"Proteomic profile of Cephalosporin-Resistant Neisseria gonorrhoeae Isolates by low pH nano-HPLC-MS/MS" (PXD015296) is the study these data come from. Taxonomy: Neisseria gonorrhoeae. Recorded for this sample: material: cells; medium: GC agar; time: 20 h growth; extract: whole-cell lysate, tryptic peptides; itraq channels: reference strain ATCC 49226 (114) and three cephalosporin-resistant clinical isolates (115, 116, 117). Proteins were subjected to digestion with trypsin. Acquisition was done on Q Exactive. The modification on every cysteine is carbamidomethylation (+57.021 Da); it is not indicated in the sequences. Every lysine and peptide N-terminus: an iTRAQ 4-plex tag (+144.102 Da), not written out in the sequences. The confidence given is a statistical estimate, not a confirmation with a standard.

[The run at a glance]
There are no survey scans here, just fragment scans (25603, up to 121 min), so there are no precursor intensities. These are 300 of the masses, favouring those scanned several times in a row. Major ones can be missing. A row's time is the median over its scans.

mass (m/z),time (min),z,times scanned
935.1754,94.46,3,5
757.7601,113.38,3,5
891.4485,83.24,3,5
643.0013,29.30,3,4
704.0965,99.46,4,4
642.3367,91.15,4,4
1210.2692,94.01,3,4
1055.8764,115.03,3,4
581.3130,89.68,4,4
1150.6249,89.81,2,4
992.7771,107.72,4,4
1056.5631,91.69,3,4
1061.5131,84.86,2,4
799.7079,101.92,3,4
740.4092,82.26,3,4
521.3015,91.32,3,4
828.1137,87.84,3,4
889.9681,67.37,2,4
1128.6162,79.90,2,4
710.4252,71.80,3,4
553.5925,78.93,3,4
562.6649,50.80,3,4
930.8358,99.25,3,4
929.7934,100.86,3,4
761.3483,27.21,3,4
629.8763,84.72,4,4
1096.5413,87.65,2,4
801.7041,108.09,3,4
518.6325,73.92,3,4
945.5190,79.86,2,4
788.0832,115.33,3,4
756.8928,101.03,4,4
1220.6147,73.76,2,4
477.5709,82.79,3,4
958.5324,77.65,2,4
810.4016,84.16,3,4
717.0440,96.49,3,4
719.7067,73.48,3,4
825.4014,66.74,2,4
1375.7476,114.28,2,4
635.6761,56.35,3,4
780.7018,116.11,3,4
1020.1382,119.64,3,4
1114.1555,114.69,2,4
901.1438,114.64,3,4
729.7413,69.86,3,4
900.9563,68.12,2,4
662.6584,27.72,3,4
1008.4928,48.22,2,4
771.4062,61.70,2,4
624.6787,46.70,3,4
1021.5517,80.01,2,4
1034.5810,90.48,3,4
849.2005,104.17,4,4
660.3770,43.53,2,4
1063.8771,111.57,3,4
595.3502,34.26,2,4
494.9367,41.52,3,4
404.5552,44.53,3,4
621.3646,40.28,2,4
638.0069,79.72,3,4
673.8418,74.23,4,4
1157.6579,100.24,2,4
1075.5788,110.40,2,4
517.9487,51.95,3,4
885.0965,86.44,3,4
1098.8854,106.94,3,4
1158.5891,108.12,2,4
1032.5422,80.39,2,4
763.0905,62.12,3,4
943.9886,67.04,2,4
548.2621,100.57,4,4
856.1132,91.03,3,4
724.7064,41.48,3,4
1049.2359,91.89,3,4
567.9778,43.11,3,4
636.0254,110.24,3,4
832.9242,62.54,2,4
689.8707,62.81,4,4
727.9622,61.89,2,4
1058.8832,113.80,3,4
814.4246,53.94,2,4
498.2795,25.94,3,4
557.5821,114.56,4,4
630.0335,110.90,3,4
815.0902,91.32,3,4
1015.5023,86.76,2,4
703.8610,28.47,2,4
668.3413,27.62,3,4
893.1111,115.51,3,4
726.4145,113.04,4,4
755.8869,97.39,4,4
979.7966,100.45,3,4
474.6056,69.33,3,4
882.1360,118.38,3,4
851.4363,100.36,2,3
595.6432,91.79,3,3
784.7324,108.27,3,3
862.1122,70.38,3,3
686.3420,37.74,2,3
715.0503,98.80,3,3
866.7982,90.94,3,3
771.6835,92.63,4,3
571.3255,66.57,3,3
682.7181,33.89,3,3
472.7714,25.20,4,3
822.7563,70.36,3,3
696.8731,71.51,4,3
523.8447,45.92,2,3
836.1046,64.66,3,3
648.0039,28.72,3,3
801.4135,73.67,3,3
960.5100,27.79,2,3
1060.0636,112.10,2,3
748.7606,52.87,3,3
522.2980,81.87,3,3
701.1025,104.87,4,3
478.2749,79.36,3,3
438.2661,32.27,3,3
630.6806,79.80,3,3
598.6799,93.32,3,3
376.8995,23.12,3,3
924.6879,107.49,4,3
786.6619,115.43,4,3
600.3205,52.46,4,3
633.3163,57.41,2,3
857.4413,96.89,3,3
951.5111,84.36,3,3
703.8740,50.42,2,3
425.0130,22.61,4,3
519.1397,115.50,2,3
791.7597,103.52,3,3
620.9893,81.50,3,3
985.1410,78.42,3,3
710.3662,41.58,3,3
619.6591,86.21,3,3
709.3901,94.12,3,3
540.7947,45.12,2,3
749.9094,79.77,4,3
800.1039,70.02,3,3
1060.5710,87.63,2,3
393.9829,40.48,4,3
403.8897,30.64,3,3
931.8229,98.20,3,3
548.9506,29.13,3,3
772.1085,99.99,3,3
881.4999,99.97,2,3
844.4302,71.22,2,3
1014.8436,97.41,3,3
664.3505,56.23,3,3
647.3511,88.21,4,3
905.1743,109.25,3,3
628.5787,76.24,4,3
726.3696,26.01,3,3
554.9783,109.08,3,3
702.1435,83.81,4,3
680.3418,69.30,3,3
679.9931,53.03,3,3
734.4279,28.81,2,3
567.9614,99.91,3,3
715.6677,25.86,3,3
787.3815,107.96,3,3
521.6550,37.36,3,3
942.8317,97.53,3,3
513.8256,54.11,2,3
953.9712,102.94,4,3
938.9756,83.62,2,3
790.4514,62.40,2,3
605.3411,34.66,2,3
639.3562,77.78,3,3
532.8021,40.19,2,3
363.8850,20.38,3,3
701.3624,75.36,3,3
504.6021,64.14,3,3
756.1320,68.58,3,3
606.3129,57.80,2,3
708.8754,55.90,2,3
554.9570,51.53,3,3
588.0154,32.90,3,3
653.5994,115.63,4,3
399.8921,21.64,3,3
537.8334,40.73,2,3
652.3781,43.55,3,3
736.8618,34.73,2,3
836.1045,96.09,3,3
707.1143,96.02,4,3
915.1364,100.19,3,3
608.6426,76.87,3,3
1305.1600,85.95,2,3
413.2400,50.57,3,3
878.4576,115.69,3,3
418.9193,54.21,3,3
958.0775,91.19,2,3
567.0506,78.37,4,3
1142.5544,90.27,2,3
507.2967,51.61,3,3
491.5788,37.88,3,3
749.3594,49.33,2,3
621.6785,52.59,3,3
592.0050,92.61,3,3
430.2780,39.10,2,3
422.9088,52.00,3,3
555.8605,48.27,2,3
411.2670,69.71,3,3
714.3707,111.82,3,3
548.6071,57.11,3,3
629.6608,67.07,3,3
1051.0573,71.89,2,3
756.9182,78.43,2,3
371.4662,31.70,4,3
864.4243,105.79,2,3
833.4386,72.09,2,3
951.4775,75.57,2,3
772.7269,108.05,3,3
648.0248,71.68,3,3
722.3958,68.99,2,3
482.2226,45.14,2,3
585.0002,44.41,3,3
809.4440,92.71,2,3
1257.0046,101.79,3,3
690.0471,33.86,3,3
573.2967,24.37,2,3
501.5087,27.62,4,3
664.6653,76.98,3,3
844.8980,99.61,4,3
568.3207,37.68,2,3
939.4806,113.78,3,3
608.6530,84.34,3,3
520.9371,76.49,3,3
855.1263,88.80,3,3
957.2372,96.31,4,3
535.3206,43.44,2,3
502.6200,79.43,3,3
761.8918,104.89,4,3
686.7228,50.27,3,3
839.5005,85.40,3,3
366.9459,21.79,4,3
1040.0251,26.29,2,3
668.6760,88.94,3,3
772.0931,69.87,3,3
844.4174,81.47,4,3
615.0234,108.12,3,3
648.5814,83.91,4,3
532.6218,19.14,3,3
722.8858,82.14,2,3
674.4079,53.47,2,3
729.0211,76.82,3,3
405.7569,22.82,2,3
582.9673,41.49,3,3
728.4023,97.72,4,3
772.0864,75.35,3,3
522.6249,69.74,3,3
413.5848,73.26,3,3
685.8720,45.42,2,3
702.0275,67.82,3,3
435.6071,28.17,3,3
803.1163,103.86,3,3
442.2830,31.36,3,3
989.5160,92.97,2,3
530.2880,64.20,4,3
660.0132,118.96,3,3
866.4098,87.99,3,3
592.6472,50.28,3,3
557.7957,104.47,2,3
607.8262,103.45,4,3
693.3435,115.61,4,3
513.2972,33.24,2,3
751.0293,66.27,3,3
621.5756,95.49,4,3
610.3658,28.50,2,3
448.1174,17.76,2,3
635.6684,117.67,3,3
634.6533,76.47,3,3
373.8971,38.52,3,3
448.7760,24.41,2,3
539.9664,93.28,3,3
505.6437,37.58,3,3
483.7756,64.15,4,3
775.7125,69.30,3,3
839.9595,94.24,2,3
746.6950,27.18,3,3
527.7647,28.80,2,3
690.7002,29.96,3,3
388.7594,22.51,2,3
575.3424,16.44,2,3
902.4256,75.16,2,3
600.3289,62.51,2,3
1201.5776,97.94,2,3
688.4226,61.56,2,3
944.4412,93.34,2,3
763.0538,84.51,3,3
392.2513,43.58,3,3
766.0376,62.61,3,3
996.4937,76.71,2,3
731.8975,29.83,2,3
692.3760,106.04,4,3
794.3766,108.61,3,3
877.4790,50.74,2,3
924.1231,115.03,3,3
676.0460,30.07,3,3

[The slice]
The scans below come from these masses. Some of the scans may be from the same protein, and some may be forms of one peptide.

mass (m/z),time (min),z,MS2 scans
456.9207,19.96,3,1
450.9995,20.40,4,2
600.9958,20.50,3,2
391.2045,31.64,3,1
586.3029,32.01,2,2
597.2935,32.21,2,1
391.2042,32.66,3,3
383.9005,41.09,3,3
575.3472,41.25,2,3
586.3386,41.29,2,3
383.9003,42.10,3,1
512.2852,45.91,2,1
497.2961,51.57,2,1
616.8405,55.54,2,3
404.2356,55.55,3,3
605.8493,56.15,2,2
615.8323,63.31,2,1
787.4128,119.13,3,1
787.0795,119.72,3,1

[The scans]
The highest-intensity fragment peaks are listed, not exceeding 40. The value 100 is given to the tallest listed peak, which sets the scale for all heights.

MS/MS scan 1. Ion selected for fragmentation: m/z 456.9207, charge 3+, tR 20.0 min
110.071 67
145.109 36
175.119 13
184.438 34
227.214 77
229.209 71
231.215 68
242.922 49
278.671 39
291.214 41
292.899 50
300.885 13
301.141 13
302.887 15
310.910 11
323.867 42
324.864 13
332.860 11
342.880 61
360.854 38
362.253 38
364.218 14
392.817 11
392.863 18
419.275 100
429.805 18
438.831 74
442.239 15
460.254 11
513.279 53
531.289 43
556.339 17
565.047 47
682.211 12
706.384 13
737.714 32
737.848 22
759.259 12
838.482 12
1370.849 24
Fragment assignments: 419.275 [y3] | 110.071 [imm(H)] | 513.279 [b4-H2O] | 531.289 [b4] | 291.214 [y1] | 278.671 [y4 2+] | 362.253 [y2] | 145.109 [whole tag] | 556.339 [y4] | 442.239 [b3-H2O] | 838.482 [y7] | 460.254 [b3]
First choice: IDSAPGQHGAK
P(correct): 0.99
Runners-up: n/a

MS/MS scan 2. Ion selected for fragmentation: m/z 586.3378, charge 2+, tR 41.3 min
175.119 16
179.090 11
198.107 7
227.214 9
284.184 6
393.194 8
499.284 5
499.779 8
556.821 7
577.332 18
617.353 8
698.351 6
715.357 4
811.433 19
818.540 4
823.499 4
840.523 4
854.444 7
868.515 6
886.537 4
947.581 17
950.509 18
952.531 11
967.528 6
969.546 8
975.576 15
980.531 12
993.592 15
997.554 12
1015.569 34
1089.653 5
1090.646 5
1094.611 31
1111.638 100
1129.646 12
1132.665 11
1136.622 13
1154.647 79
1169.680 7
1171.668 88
Fragment assignments: 1171.668 [parent] | 577.332 [parent-H2O 2+] | 175.119 [y1] | 997.554 [b7] | 980.531 [b7-NH3] | 617.353 [b4-NH3] | 854.444 [y7-NH3] | 499.284 [b7 2+]
First choice: RIYGVLER with a sodium ion in place of a proton (+21.982 Da); the site is not settled
P(correct): 0.30
Runners-up: something else (prob. 0.70)

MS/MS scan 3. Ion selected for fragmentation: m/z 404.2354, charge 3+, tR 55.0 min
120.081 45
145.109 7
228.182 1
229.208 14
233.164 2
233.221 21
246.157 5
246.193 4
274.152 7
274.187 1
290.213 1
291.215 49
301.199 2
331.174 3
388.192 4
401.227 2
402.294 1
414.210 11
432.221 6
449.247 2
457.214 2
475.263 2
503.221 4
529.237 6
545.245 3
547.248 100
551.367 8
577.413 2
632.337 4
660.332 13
Fragment assignments: 547.248 [b4] | 291.215 [y1] | 120.081 [imm(F)] | 660.332 [b5] | 414.210 [b3-H2O] | 551.367 [y3] | 274.152 [b1] | 145.109 [whole tag] | 432.221 [b3] | 529.237 [b4-H2O] | 246.157 [a1] | 632.337 [a5] | 331.174 [b2] | 274.187 [y1-NH3]
First choice: EGTDLFLK
P(correct): 0.99
Runners-up: n/a

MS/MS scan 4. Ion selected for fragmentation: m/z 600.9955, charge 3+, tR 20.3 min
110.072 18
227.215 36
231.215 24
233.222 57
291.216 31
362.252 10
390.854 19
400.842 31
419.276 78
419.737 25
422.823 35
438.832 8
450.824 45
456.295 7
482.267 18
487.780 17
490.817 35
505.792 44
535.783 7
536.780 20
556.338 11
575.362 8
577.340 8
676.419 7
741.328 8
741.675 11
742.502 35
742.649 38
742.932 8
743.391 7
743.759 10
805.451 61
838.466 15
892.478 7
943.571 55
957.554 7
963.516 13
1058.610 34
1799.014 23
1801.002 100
Compared with scan 1, the neutral mass is about 432.22 Da heavier. Recurring here: scan 1's y1, y2, y3, y4 and y7. Shifted by that mass: scan 1's b3 to 892.478 (b5 here), b4 to 963.516 (b6 here).
Fragment assignments: 419.276 [y3] | 805.451 [b4] | 291.216 [y1] | 419.737 [y7 2+] | 482.267 [b6 2+] | 110.072 [imm(H)] | 838.466 [y7] | 963.516 [b6] | 556.338 [y4] | 362.252 [y2] | 577.340 [b2] | 892.478 [b5]
First choice: CKIDSAPGQHGAK
P(correct): 0.99
Runners-up: n/a

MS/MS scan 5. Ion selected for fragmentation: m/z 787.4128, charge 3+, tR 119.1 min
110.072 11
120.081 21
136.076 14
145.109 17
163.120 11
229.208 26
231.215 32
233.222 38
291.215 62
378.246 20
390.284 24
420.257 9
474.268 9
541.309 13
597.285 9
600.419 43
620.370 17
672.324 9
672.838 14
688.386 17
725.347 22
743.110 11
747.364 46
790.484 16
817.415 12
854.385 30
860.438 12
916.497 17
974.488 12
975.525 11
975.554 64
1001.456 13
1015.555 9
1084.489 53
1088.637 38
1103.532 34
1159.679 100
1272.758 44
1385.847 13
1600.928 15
Fragment assignments: 291.215 [y1] | 747.364 [b6] | 1103.532 [b9] | 120.081 [imm(F)] | 378.246 [y2] | 916.497 [y6] | 145.109 [whole tag] | 136.076 [imm(Y)] | 541.309 [y3] | 817.415 [y5] | 974.488 [b8] | 474.268 [b3] | 1015.555 [y7]
First choice: SELTGDINEQLVVEFYSK via the M+1 peak
P(correct): 0.99
Runners-up: n/a

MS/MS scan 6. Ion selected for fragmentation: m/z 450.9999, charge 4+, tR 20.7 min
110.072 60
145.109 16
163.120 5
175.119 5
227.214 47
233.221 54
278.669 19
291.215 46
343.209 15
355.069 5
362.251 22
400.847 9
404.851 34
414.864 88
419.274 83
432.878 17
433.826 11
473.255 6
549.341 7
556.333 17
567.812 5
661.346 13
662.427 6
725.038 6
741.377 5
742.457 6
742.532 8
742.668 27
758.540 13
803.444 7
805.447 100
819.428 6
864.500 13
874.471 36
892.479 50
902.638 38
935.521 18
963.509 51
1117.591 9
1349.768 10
Same neutral mass as scan 4, at another charge and at about the same time. Recurring here: scan 4's b4, b5, b6, y1, y2, y3 and y4.
Fragment assignments: 805.447 [b4] | 419.274 [y3] | 110.072 [imm(H)] | 963.509 [b6] | 892.479 [b5] | 291.215 [y1] | 874.471 [b5-H2O] | 362.251 [y2] | 278.669 [y4 2+] | 935.521 [a6] | 556.333 [y4] | 145.109 [whole tag] | 1117.591 [b8] | 549.341 [a2] | 662.427 [a3] | 473.255 [b6-H2O 2+]
First choice: CKIDSAPGQHGAK
P(correct): 0.99
Runners-up: n/a

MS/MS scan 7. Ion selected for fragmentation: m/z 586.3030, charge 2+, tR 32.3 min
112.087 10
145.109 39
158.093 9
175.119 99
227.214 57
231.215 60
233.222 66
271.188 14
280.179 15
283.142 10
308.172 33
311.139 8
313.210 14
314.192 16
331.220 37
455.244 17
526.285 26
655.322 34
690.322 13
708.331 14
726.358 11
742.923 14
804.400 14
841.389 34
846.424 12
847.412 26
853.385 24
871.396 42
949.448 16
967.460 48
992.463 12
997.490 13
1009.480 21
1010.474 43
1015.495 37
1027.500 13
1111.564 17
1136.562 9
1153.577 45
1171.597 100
Fragment assignments: 1171.597 [parent] | 175.119 [y1] | 145.109 [whole tag] | 331.220 [y2] | 655.322 [b4] | 841.389 [b6] | 308.172 [b1] | 526.285 [b3] | 847.412 [y7-NH3] | 455.244 [b2] | 314.192 [y2-NH3] | 280.179 [a1] | 313.210 [y2-H2O] | 997.490 [b7] | 846.424 [y7-H2O] | 726.358 [b5] | 112.087 [imm(R-NH3)] | 158.093 [y1-NH3]
First choice: YFAEADRR
P(correct): 0.99
Runners-up: n/a

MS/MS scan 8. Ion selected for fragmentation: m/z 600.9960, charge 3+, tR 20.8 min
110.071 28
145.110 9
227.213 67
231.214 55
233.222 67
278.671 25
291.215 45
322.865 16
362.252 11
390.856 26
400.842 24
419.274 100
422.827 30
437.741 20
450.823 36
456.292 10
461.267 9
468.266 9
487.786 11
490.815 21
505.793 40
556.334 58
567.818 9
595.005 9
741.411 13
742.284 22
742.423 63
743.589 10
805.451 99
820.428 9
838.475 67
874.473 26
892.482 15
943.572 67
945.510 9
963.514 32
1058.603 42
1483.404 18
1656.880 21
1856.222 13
The same precursor as scan 4. Recurring here: that scan's b4, b5, b6, y1, y2, y3, y4 and y7.
Fragment assignments: 419.274 [y3] | 805.451 [b4] | 838.475 [y7] | 556.334 [y4] | 291.215 [y1] | 963.514 [b6] | 110.071 [imm(H)] | 874.473 [b5-H2O] | 278.671 [y4 2+] | 437.741 [b5-H2O 2+] | 892.482 [b5] | 741.411 [y6] | 362.252 [y2] | 945.510 [b6-H2O] | 145.110 [whole tag]
First choice: CKIDSAPGQHGAK
P(correct): 0.99
Runners-up: n/a

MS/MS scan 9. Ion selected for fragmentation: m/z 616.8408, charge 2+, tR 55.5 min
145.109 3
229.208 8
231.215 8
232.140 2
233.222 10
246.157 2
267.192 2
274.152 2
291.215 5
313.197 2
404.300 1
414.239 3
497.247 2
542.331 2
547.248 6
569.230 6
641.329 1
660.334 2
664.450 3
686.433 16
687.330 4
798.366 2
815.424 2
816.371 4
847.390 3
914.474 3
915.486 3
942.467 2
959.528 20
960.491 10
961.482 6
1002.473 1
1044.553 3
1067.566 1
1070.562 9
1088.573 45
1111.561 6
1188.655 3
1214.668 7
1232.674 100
Fragment assignments: 1232.674 [parent] | 959.528 [y7] | 569.230 [b4] | 291.215 [y1] | 664.450 [y4] | 145.109 [whole tag] | 914.474 [a7] | 942.467 [b7] | 246.157 [a1] | 274.152 [b1] | 404.300 [y2]
First choice: EGTDLFLK with a sodium ion in place of a proton (+21.982 Da); the site is not settled
P(correct): 0.40
Runners-up: something else (prob. 0.60)

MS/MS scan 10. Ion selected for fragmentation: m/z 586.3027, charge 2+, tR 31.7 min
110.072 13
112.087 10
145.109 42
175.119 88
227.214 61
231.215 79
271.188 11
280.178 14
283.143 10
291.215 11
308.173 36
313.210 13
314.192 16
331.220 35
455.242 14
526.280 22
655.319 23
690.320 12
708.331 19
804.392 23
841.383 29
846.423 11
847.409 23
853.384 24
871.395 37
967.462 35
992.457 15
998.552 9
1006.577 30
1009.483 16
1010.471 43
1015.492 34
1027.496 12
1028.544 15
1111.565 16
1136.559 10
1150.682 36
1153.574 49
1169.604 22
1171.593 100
Same precursor as scan 7. Recurring here: that scan's b1, b2, b3, b4, b6, y1 and y2.
Fragment assignments: 1171.593 [parent] | 175.119 [y1] | 145.109 [whole tag] | 308.173 [b1] | 331.220 [y2] | 841.383 [b6] | 655.319 [b4] | 847.409 [y7-NH3] | 526.280 [b3] | 314.192 [y2-NH3] | 455.242 [b2] | 280.178 [a1] | 313.210 [y2-H2O] | 846.423 [y7-H2O] | 112.087 [imm(R-NH3)]
First choice: YFAEADRR
P(correct): 0.99
Runners-up: n/a

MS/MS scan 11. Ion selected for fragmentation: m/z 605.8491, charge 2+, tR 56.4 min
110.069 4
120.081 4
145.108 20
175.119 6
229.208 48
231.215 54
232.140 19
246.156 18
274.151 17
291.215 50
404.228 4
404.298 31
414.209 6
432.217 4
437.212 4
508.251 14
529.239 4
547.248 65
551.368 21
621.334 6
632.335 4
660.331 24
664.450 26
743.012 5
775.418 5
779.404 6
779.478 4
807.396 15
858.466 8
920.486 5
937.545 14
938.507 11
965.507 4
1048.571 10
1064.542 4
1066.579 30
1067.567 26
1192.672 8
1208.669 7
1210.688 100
Same neutral mass as scan 3, in a different charge state. Shared peaks include that scan's b1, b3, b4, b5, y1 and y3.
Fragment assignments: 1210.688 [parent] | 547.248 [b4] | 291.215 [y1] | 404.298 [y2] | 664.450 [y4] | 660.331 [b5] | 551.368 [y3] | 145.108 [whole tag] | 246.156 [a1] | 274.151 [b1] | 807.396 [b6] | 937.545 [y7] | 414.209 [b3-H2O] | 779.404 [a6] | 920.486 [b7] | 529.239 [b4-H2O] | 120.081 [imm(F)] | 779.478 [y5] | 632.335 [a5] | 432.217 [b3] | 404.228 [a3]
First choice: EGTDLFLK
P(correct): 0.99
Runners-up: n/a

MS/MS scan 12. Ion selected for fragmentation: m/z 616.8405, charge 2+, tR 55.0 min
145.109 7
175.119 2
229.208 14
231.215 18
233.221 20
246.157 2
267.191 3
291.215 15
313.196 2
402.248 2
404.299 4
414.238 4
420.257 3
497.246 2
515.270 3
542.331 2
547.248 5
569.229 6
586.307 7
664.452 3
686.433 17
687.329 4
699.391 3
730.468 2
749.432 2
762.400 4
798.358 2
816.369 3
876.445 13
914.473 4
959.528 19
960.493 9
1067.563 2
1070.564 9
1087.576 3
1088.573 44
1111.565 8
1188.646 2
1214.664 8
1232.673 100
Fragment assignments: 1232.673 [parent] | 959.528 [y7] | 291.215 [y1] | 145.109 [whole tag] | 569.229 [b4] | 404.299 [y2] | 664.452 [y4] | 246.157 [a1]
First choice: EGTDLFLK, carrying a sodium ion in place of a proton (+21.982 Da) at an undetermined site
P(correct): 0.40
Runners-up: something else (prob. 0.60)

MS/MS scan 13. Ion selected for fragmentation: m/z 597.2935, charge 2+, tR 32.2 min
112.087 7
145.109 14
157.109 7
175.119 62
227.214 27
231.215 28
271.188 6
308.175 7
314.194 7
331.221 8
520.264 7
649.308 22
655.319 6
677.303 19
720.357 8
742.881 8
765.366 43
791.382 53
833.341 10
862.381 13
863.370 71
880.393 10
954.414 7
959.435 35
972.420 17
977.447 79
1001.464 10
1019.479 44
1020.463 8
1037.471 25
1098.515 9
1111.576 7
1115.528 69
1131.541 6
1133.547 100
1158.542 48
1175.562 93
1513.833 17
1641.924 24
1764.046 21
Compared with scan 7, this peptide measures about 21.98 Da heavier. The peaks in common include that scan's b1, y1 and y2. Moved by the same mass: that scan's b4 to 677.303, b6 to 863.370, b7 to 1019.479.
Fragment assignments: 863.370 [b6] | 175.119 [y1] | 1019.479 [b7] | 649.308 [a4] | 677.303 [b4] | 145.109 [whole tag] | 1001.464 [b7-H2O] | 331.221 [y2] | 112.087 [imm(R-NH3)] | 157.109 [y1-H2O] | 308.175 [b1] | 314.194 [y2-NH3]
First choice: YFAEADRR plus a sodium ion in place of a proton (+21.982 Da), site not determined
P(correct): 0.90
Runners-up: n/a

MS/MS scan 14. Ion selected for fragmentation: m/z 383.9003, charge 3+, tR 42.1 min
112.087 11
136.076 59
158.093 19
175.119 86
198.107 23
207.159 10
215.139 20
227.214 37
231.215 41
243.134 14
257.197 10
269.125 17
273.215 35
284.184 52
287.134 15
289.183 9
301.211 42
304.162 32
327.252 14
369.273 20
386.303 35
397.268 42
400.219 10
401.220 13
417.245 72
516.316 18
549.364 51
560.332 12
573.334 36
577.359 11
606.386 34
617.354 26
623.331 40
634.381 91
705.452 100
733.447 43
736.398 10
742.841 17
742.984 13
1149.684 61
Fragment assignments: 705.452 [a5] | 634.381 [b4] | 175.119 [y1] | 417.245 [y3] | 1149.684 [parent] | 136.076 [imm(Y)] | 549.364 [a3] | 733.447 [b5] | 301.211 [b1] | 397.268 [b2-NH3] | 573.334 [y5] | 386.303 [a2] | 273.215 [a1] | 606.386 [a4] | 304.162 [y2] | 617.354 [b4-NH3] | 215.139 [int(LE-CO)] | 158.093 [y1-NH3] | 516.316 [y4] | 287.134 [y2-NH3] | 243.134 [int(LE)] | 560.332 [b3-NH3] | 577.359 [b3] | 112.087 [imm(R-NH3)] | 736.398 [y6] | 400.219 [y3-NH3] | 289.183 [b3 2+]
First choice: RIYGVLER
P(correct): 0.99
Runners-up: n/a

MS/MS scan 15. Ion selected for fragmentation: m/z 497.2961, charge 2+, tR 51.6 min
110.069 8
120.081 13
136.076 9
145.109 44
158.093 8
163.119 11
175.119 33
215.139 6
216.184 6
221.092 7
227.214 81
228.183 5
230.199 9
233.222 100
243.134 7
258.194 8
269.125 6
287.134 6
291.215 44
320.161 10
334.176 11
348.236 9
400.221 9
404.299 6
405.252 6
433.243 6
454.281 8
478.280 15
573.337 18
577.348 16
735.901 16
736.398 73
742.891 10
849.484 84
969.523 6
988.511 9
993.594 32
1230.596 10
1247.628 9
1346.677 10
Relative to scan 14, the neutral mass is about 156.10 Da lighter. Shared peaks include scan 14's y1, y5 and y6. Shifted by that mass: that scan's b4 to 478.280 (b3 here), b5 to 577.348 (b4 here).
Fragment assignments: 736.398 [y6] | 145.109 [whole tag] | 175.119 [y1] | 573.337 [y5] | 577.348 [b4] | 478.280 [b3] | 320.161 [int(YGV)] | 230.199 [a1] | 136.076 [imm(Y)] | 400.221 [y3-NH3] | 258.194 [b1] | 158.093 [y1-NH3] | 287.134 [y2-NH3] | 433.243 [int(YGVL)]
First choice: IYGVLER
P(correct): 0.99
Runners-up: n/a

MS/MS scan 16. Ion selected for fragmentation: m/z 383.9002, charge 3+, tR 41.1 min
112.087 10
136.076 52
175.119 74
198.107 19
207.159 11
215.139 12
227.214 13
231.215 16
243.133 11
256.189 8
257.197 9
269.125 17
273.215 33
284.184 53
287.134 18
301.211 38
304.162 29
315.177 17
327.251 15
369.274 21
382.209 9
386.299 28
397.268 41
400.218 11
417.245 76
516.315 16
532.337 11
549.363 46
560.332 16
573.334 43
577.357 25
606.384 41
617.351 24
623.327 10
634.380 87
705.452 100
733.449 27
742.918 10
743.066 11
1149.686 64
Same precursor as scan 14. Recurring here: that scan's b3, b4, b5, y1, y2, y3, y4 and y5.
Fragment assignments: 705.452 [a5] | 634.380 [b4] | 417.245 [y3] | 175.119 [y1] | 1149.686 [parent] | 136.076 [imm(Y)] | 549.363 [a3] | 573.334 [y5] | 397.268 [b2-NH3] | 606.384 [a4] | 301.211 [b1] | 273.215 [a1] | 304.162 [y2] | 386.299 [a2] | 733.449 [b5] | 577.357 [b3] | 617.351 [b4-NH3] | 287.134 [y2-NH3] | 516.315 [y4] | 560.332 [b3-NH3] | 215.139 [int(LE-CO)] | 400.218 [y3-NH3] | 243.133 [int(LE)] | 112.087 [imm(R-NH3)]
First choice: RIYGVLER
P(correct): 0.99
Runners-up: n/a

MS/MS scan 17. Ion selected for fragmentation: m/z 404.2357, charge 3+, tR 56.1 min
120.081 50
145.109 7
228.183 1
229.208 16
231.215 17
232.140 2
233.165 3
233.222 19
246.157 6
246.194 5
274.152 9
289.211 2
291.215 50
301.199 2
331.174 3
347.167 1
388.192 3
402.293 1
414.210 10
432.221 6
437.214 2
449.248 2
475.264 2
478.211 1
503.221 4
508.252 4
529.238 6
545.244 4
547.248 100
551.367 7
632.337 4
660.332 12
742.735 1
Same precursor as scan 3. Shared peaks include scan 3's b1, b2, b3, b4, b5, y1 and y3.
Fragment assignments: 547.248 [b4] | 120.081 [imm(F)] | 291.215 [y1] | 660.332 [b5] | 414.210 [b3-H2O] | 274.152 [b1] | 551.367 [y3] | 145.109 [whole tag] | 432.221 [b3] | 529.238 [b4-H2O] | 246.157 [a1] | 632.337 [a5] | 331.174 [b2]
First choice: EGTDLFLK
P(correct): 0.99
Runners-up: n/a

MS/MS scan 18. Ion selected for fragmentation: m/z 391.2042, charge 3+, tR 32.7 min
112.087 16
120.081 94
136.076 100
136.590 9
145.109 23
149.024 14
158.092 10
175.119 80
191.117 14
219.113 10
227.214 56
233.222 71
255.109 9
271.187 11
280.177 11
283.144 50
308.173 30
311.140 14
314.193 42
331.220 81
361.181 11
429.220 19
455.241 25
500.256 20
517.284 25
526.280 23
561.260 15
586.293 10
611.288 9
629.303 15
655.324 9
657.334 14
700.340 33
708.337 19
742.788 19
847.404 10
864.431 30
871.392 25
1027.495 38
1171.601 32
The same neutral mass as scan 10, in a different charge state. Shared peaks include scan 10's b1, b2, b3, b4, y1 and y2.
Fragment assignments: 136.076 [imm(Y)] | 120.081 [imm(F)] | 331.220 [y2] | 175.119 [y1] | 314.193 [y2-NH3] | 700.340 [y6-NH3] | 1171.601 [parent] | 308.173 [b1] | 864.431 [y7] | 517.284 [y4] | 455.241 [b2] | 526.280 [b3] | 145.109 [whole tag] | 500.256 [y4-NH3] | 429.220 [y3-NH3] | 112.087 [imm(R-NH3)] | 629.303 [y5-NH3] | 191.117 [int(FA-CO)] | 280.177 [a1] | 219.113 [int(FA)] | 847.404 [y7-NH3] | 158.092 [y1-NH3] | 655.324 [b4]
First choice: YFAEADRR
P(correct): 0.99
Runners-up: n/a

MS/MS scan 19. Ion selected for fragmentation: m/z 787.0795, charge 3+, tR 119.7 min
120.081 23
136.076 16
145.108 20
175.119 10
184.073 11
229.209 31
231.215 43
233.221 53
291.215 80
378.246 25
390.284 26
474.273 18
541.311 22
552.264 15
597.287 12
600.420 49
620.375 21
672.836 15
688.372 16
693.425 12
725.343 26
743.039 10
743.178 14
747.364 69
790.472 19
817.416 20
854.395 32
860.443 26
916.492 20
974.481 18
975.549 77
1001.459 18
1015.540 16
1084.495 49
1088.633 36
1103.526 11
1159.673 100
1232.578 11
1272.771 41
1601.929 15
Fragment assignments: 291.215 [y1] | 747.364 [b6] | 860.443 [b7] | 378.246 [y2] | 120.081 [imm(F)] | 541.311 [y3] | 145.108 [whole tag] | 916.492 [y6] | 817.416 [y5] | 474.273 [b3] | 974.481 [b8] | 1015.540 [y7] | 688.372 [y4] | 136.076 [imm(Y)] | 1103.526 [b9]
First choice: SELTGDINEQLVVEFYSK
P(correct): 0.99
Runners-up: n/a
Likely co-fragmented peptide: KAMLQDIAILTGGVVISEEVGLSLEK [z=4] - 620.375 [y4] | 790.472 [y6] | 975.549 [b6] | 1088.633 [b7] | 1159.673 [b8]

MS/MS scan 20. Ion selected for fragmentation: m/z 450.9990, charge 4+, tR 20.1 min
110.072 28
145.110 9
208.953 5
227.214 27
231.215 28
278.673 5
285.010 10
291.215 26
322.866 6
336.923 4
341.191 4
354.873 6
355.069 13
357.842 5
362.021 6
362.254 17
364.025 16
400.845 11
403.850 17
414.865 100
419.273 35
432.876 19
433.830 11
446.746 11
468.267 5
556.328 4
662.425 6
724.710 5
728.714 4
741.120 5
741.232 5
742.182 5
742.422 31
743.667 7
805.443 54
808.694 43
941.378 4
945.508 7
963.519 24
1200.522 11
Same neutral mass as scan 8, in a different charge state. The peaks in common include that scan's b4, b6, y1, y2, y3, y4 and y4 2+.
Fragment assignments: 805.443 [b4] | 419.273 [y3] | 110.072 [imm(H)] | 291.215 [y1] | 963.519 [b6] | 362.254 [y2] | 446.746 [b5 2+] | 145.110 [whole tag] | 945.508 [b6-H2O] | 662.425 [a3] | 278.673 [y4 2+] | 556.328 [y4]
First choice: CKIDSAPGQHGAK
P(correct): 0.99
Runners-up: n/a

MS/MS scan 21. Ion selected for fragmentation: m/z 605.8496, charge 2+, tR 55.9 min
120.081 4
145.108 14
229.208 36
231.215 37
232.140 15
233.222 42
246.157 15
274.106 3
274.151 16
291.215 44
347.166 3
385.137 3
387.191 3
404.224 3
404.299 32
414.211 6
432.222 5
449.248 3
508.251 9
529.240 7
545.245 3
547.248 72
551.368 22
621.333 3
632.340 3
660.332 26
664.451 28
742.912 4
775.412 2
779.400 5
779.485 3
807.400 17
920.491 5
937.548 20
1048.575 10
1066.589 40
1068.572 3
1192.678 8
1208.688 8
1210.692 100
The same neutral mass as scan 3, at another charge. The peaks in common include that scan's b1, b3, b4, b5, y1 and y3.
Fragment assignments: 1210.692 [parent] | 547.248 [b4] | 291.215 [y1] | 404.299 [y2] | 664.451 [y4] | 660.332 [b5] | 551.368 [y3] | 937.548 [y7] | 807.400 [b6] | 274.151 [b1] | 246.157 [a1] | 145.108 [whole tag] | 529.240 [b4-H2O] | 414.211 [b3-H2O] | 432.222 [b3] | 920.491 [b7] | 779.400 [a6] | 120.081 [imm(F)] | 632.340 [a5] | 779.485 [y5] | 274.106 [int(GTD)] | 404.224 [a3] | 387.191 [int(GTDL)]
First choice: EGTDLFLK
P(correct): 0.99
Runners-up: n/a

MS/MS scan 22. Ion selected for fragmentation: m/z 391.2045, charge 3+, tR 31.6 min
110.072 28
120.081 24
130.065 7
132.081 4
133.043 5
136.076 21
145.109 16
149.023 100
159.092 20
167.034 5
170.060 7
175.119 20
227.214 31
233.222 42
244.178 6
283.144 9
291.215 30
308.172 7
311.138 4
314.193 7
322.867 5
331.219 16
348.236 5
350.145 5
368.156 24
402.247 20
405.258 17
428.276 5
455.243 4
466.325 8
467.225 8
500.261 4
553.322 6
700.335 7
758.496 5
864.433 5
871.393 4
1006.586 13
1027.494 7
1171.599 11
Same neutral mass as scan 7, in a different charge state. Recurring here: scan 7's b1, b2, y1 and y2.
Fragment assignments: 120.081 [imm(F)] | 136.076 [imm(Y)] | 175.119 [y1] | 145.109 [whole tag] | 331.219 [y2] | 1171.599 [parent] | 308.172 [b1] | 314.193 [y2-NH3] | 700.335 [y6-NH3] | 864.433 [y7] | 500.261 [y4-NH3] | 455.243 [b2]
First choice: YFAEADRR
P(correct): 0.99
Runners-up: n/a

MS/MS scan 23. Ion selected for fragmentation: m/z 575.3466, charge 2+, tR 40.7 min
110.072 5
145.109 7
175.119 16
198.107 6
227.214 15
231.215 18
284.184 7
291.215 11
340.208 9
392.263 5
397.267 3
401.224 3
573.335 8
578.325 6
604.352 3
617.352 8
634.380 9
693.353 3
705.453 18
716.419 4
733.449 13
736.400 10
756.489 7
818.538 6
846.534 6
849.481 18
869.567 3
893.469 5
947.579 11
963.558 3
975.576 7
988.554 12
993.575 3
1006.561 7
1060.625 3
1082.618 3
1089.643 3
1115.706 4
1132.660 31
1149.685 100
The same neutral mass as scan 16, in a different charge state and at about the same time. Shared peaks include scan 16's b4, b5, y1 and y5.
Fragment assignments: 1149.685 [parent] | 705.453 [a5] | 849.481 [y7] | 175.119 [y1] | 733.449 [b5] | 947.579 [a7] | 736.400 [y6] | 634.380 [b4] | 617.352 [b4-NH3] | 573.335 [y5] | 975.576 [b7] | 145.109 [whole tag] | 846.534 [b6] | 818.538 [a6] | 716.419 [b5-NH3] | 397.267 [b2-NH3]
First choice: RIYGVLER
P(correct): 0.99
Runners-up: n/a

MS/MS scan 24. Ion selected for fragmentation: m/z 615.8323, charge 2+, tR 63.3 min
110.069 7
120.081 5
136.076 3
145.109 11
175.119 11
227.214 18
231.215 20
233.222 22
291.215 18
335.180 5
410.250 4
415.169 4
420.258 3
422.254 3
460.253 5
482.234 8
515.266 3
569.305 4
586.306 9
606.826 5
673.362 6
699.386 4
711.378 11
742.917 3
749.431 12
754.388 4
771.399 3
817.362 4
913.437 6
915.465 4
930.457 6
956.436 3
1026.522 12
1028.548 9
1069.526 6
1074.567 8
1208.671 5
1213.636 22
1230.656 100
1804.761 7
Fragment assignments: 1230.656 [parent] | 749.431 [y6] | 175.119 [y1] | 145.109 [whole tag] | 482.234 [b3] | 606.826 [parent-H2O 2+] | 136.076 [imm(Y)] | 956.436 [y8-NH3]
First choice: LSDYGLQLR with a sodium ion in place of a proton (+21.982 Da) (unlocalised)
P(correct): 0.35
Runners-up: something else (prob. 0.65)

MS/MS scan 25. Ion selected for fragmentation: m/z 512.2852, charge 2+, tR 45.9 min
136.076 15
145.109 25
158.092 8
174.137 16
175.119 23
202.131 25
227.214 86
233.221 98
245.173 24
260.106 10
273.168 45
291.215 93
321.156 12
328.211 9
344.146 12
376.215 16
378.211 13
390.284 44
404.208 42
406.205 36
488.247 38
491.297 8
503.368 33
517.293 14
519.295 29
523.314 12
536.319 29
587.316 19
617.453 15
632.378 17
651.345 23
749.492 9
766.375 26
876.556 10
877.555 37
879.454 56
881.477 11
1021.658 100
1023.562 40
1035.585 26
Fragment assignments: 1023.562 [parent] | 488.247 [b3] | 536.319 [y4] | 519.295 [y4-NH3] | 766.375 [y6] | 145.109 [whole tag] | 175.119 [y1] | 651.345 [y5] | 587.316 [b4] | 136.076 [imm(Y)] | 321.156 [y2-NH3] | 158.092 [y1-NH3]
First choice: LDN(+0.98)VVYR
P(correct): 0.99
Runners-up: n/a

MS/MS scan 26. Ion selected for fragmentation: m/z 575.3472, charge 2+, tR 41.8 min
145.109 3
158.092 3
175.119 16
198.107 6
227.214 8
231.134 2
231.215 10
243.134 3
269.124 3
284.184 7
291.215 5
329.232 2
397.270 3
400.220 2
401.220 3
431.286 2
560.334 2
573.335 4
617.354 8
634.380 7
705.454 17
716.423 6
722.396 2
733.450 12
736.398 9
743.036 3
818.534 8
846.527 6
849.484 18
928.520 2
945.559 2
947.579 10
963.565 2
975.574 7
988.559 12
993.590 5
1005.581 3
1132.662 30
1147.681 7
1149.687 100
The same neutral mass as scan 14, at another charge and at about the same time. Recurring here: that scan's b4, b5, y1, y5 and y6.
Fragment assignments: 1149.687 [parent] | 849.484 [y7] | 705.454 [a5] | 175.119 [y1] | 733.450 [b5] | 947.579 [a7] | 736.398 [y6] | 617.354 [b4-NH3] | 818.534 [a6] | 634.380 [b4] | 975.574 [b7] | 716.423 [b5-NH3] | 846.527 [b6] | 573.335 [y5] | 145.109 [whole tag] | 158.092 [y1-NH3] | 397.270 [b2-NH3] | 560.334 [b3-NH3] | 400.220 [y3-NH3]
First choice: RIYGVLER
P(correct): 0.99
Runners-up: n/a

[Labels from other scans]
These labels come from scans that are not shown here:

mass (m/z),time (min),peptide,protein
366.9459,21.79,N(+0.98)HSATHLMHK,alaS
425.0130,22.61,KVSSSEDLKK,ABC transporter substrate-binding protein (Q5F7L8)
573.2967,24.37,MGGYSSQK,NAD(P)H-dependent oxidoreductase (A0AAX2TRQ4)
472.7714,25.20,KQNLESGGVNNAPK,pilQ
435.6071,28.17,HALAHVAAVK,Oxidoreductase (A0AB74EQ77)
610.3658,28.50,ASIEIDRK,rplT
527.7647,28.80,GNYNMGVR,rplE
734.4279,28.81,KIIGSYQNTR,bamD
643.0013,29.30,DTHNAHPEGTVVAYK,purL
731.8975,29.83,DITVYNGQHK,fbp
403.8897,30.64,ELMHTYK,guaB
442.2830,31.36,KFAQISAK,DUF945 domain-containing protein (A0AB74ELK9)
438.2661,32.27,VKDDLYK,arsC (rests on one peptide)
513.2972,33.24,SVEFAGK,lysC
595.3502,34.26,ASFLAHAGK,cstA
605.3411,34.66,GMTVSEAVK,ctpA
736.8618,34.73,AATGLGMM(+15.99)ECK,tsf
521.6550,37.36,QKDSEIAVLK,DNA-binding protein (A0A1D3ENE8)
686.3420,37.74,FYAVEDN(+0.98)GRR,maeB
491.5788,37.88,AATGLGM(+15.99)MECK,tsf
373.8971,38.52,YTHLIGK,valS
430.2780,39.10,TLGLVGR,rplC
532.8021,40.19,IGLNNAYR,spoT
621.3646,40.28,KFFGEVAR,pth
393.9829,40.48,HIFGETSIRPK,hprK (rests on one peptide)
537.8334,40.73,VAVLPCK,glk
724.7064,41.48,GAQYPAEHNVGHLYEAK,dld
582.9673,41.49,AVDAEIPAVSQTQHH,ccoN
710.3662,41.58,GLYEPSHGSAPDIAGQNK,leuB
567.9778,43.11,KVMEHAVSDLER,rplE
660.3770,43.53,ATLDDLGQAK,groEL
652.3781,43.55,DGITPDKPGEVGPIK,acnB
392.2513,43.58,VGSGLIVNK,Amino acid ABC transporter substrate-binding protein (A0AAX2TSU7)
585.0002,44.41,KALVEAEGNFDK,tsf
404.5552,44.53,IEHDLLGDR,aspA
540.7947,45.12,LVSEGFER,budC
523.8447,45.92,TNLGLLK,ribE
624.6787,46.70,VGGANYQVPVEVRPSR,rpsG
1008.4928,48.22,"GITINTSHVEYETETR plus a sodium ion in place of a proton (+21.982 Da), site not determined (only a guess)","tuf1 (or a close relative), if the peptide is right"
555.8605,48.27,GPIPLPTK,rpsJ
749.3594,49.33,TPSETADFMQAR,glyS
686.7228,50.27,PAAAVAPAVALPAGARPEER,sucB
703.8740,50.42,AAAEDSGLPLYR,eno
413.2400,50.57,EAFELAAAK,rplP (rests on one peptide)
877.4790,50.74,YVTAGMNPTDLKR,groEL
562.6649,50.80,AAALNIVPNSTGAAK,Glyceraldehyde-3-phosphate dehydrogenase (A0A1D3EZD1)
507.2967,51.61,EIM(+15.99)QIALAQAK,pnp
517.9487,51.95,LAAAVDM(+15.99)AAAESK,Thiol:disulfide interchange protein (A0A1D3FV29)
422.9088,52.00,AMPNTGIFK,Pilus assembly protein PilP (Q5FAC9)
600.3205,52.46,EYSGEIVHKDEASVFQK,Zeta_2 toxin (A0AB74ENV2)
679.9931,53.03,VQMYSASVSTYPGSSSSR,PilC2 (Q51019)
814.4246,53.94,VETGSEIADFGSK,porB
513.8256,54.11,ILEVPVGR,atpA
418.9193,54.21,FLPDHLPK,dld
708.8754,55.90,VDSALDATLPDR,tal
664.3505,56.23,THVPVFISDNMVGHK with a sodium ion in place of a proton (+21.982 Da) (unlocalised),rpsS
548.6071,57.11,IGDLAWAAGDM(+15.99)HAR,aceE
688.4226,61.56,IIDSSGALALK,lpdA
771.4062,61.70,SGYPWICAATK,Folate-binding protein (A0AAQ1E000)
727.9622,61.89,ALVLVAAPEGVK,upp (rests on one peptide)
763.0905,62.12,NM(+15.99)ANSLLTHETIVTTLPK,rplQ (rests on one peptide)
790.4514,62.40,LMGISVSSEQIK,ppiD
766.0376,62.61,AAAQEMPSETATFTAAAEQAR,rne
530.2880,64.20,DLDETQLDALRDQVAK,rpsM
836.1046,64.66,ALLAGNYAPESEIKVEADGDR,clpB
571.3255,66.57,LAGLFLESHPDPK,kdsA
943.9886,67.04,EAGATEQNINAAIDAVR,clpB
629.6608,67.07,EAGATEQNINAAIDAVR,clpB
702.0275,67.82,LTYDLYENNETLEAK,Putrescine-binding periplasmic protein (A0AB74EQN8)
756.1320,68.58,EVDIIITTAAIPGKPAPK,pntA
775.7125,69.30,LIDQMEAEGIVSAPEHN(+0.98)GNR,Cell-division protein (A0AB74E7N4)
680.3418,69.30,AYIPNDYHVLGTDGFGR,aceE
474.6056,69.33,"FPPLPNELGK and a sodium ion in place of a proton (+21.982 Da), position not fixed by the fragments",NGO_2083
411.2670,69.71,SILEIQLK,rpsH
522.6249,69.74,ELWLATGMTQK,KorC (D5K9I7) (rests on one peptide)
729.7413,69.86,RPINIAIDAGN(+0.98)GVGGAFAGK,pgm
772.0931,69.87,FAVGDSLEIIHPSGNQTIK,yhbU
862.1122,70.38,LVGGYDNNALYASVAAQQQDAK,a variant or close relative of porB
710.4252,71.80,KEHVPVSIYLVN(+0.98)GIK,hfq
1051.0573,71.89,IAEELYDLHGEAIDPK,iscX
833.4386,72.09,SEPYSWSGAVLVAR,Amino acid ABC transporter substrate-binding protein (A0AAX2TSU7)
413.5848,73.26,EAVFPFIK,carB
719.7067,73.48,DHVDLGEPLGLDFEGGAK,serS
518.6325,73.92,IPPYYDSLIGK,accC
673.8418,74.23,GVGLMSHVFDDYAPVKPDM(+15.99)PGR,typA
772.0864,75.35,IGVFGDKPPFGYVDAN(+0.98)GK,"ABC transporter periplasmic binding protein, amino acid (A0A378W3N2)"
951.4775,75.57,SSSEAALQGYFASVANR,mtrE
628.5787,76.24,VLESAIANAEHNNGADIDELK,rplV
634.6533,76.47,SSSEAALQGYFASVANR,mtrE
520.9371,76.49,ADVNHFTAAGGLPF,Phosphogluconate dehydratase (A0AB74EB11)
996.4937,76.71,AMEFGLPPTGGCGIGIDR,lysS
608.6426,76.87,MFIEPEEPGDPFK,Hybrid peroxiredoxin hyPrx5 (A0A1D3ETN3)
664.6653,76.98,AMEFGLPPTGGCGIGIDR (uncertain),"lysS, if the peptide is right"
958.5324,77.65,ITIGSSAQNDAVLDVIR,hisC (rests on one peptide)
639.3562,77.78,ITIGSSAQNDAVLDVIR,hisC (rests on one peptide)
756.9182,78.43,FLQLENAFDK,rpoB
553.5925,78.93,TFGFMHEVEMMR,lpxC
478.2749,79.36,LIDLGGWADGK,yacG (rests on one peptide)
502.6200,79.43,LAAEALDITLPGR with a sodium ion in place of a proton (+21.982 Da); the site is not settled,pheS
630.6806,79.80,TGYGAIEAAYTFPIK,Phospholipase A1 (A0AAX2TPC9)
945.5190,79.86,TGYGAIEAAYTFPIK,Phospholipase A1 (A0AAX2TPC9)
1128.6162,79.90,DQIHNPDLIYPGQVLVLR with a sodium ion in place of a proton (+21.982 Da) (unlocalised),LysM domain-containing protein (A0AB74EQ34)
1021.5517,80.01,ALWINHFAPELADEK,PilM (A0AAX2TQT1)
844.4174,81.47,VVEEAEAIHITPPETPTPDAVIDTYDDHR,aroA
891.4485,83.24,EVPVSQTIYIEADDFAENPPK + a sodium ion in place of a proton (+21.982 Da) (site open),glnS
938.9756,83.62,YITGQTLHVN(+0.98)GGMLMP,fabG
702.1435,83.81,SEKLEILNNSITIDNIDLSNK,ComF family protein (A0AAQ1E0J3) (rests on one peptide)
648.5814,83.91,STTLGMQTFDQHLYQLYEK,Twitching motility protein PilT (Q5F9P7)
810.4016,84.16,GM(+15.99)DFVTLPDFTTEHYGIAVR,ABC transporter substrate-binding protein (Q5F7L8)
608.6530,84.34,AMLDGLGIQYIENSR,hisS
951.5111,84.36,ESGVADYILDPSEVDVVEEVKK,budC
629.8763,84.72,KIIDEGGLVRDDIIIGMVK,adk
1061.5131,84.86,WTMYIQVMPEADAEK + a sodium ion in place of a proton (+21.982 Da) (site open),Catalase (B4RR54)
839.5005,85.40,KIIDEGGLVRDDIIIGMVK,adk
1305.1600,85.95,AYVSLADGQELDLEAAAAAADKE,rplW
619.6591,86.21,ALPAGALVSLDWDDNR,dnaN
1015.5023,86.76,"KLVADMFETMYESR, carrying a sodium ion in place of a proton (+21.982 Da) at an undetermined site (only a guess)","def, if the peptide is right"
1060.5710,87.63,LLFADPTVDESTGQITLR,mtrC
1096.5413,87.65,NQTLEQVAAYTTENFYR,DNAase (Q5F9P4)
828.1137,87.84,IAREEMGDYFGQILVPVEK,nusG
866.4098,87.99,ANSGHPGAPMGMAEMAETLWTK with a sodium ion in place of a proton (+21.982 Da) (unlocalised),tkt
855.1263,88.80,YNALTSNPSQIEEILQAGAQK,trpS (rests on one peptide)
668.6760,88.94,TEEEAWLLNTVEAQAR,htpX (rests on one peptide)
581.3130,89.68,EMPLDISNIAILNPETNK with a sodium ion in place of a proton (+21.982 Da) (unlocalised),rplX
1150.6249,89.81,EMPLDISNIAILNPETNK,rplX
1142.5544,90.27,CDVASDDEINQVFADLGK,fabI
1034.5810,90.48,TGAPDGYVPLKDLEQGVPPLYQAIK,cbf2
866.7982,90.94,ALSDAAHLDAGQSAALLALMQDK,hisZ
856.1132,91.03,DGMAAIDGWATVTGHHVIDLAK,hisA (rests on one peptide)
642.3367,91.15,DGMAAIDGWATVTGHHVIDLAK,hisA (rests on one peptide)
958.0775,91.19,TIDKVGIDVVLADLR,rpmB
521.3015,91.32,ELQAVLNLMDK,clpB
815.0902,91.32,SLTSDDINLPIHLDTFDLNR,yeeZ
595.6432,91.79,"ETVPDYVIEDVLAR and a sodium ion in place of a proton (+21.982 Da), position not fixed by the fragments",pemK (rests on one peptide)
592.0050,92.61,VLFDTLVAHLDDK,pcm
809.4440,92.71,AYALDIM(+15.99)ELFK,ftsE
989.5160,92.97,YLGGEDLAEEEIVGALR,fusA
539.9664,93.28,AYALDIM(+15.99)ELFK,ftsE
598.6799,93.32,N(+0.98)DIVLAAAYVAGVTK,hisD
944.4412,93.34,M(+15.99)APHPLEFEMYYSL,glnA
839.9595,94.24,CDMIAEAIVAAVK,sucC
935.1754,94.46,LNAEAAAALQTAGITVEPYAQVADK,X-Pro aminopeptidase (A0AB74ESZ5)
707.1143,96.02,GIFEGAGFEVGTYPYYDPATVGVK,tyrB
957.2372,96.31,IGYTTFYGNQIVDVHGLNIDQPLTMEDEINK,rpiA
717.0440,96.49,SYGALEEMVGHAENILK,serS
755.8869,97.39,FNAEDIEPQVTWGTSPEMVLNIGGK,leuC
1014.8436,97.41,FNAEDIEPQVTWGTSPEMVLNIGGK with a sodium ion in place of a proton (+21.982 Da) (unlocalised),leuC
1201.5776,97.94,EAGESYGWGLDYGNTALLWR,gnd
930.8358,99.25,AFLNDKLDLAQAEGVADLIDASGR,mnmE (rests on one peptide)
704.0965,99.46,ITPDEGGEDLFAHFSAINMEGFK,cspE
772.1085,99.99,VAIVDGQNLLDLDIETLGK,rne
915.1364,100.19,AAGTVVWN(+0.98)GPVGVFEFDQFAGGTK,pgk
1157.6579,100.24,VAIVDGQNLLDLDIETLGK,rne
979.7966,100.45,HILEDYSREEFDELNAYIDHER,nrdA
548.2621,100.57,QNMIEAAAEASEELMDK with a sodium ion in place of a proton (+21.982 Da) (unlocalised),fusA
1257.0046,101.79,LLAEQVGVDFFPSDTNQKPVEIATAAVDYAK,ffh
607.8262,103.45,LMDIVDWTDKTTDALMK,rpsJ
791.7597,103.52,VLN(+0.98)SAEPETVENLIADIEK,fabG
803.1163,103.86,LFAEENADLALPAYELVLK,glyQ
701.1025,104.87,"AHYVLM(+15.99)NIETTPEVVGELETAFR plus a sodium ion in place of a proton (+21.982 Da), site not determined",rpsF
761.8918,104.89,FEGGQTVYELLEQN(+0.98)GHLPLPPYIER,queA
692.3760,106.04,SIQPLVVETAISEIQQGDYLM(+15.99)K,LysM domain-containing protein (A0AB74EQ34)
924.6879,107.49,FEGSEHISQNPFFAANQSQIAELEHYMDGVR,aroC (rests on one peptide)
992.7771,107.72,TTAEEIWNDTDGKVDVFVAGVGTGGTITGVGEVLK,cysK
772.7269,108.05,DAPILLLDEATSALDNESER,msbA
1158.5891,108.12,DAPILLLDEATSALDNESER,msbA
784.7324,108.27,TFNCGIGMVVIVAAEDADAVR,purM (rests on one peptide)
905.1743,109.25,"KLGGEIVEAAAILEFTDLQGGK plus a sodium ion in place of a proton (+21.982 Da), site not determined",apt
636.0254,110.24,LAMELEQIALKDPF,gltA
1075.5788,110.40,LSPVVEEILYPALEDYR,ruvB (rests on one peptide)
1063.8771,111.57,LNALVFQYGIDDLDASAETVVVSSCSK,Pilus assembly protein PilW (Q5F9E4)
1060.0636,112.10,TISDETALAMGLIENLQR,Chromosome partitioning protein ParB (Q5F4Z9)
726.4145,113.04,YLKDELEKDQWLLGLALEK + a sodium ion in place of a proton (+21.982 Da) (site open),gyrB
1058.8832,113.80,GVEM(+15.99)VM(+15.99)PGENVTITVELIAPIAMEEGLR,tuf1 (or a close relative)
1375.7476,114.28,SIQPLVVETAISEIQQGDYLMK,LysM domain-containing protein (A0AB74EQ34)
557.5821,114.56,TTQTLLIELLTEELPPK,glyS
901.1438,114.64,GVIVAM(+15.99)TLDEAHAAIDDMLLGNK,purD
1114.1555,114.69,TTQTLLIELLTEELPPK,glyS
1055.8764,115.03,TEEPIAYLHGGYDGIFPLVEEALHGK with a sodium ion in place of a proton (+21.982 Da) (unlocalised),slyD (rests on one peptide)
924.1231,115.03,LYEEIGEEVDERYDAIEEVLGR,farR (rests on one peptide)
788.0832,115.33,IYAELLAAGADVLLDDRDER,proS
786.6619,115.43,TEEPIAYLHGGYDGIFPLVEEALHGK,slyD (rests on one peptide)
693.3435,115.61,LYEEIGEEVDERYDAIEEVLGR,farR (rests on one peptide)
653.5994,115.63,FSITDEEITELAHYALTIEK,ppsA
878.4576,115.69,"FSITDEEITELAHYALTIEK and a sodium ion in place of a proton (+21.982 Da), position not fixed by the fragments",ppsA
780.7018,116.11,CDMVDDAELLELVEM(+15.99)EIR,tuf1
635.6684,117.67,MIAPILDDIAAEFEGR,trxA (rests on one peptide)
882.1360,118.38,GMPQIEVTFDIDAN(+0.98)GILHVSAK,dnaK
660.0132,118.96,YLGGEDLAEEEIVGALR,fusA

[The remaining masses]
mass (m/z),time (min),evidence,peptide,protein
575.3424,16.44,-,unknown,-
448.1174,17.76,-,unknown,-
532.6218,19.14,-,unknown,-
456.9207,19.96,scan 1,IDSAPGQHGAK,rpsD
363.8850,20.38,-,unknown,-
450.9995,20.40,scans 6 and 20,CKIDSAPGQHGAK,rpsD
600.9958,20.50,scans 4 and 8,CKIDSAPGQHGAK,rpsD
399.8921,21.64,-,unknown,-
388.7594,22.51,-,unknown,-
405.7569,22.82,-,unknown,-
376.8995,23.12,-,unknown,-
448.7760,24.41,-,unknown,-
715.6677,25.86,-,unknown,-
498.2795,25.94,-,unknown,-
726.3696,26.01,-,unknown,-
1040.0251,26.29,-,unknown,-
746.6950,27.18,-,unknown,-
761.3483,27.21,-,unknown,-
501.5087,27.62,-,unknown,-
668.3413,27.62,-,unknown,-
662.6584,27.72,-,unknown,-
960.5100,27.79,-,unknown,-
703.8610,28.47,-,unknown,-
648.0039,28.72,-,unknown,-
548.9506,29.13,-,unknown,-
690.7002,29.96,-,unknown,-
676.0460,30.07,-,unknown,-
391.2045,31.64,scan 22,YFAEADRR,rpsD
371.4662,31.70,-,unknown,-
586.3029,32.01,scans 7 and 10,YFAEADRR,rpsD
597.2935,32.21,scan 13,YFAEADRR with a sodium ion in place of a proton (+21.982 Da); the site is not settled,rpsD
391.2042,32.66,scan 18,YFAEADRR,rpsD
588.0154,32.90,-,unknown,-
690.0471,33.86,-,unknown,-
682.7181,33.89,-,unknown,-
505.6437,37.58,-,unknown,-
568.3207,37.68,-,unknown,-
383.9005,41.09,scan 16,RIYGVLER,rpsD
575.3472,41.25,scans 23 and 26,RIYGVLER,rpsD
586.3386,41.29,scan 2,"RIYGVLER, carrying a sodium ion in place of a proton (+21.982 Da) at an undetermined site (only a guess)","rpsD, if the peptide is right"
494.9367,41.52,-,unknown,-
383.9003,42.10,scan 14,RIYGVLER,rpsD
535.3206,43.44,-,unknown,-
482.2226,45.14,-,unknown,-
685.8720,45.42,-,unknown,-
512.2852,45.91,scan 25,LDN(+0.98)VVYR,rpsD
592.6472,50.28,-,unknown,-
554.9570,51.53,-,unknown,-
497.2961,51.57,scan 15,IYGVLER,rpsD
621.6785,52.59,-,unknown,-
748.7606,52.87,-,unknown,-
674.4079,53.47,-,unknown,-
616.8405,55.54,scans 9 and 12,"EGTDLFLK plus a sodium ion in place of a proton (+21.982 Da), site not determined (only a guess)","rpsD, if the peptide is right"
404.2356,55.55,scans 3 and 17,EGTDLFLK,rpsD
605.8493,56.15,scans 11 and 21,EGTDLFLK,rpsD
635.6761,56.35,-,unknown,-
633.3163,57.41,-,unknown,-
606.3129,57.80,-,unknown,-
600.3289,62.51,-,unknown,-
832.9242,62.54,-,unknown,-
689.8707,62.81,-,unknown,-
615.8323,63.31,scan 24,"LSDYGLQLR and a sodium ion in place of a proton (+21.982 Da), position not fixed by the fragments (only a guess)","rpsD, if the peptide is right"
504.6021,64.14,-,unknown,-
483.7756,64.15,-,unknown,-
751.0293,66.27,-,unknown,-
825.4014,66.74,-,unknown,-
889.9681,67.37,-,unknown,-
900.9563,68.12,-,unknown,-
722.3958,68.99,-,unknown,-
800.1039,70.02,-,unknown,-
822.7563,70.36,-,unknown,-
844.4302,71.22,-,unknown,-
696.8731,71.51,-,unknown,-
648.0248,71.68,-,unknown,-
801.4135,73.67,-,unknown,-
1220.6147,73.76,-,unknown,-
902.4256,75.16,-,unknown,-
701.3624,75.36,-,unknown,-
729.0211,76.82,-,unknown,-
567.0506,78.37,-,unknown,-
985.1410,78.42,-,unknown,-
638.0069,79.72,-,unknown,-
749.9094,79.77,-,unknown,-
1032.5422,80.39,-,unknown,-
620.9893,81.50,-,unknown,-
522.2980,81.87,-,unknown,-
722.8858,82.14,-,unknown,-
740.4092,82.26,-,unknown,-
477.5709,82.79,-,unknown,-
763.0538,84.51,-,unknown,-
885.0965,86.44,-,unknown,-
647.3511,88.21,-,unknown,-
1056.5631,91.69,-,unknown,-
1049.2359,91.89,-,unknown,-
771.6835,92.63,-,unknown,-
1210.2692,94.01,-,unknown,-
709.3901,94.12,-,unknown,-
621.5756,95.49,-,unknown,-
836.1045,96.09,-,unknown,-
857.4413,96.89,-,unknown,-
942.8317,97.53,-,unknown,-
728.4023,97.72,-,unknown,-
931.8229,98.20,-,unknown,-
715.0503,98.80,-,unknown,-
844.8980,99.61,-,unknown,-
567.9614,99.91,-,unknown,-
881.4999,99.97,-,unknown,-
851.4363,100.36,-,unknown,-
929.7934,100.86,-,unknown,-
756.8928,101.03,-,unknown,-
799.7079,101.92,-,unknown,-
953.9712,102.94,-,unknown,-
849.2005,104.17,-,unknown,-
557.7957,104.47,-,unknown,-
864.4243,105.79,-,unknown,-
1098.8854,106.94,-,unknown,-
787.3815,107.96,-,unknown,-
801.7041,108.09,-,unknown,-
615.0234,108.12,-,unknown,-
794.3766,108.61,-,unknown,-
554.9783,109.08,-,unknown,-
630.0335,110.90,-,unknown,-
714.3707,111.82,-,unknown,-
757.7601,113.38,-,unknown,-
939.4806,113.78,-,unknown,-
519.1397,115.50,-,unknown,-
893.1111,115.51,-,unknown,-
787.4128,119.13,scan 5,SELTGDINEQLVVEFYSK via the M+1 peak,rpsD
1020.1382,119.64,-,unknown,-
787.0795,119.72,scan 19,SELTGDINEQLVVEFYSK,rpsD

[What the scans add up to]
- Scans 1, 3, 4, 5, 6, 7, 8, 10, 11, 13, 14, 15, 16, 17, 18, 19, 20, 21, 22, 23, 25 and 26: 8 peptides of Small ribosomal subunit protein uS4 (rpsD, Q5F5V1). These scans cover residues 15-22, 32-44, 63-70, 75-82, 98-104 and 189-206 of its 206 residues. Scans 2, 9, 12 and 24 may belong here too.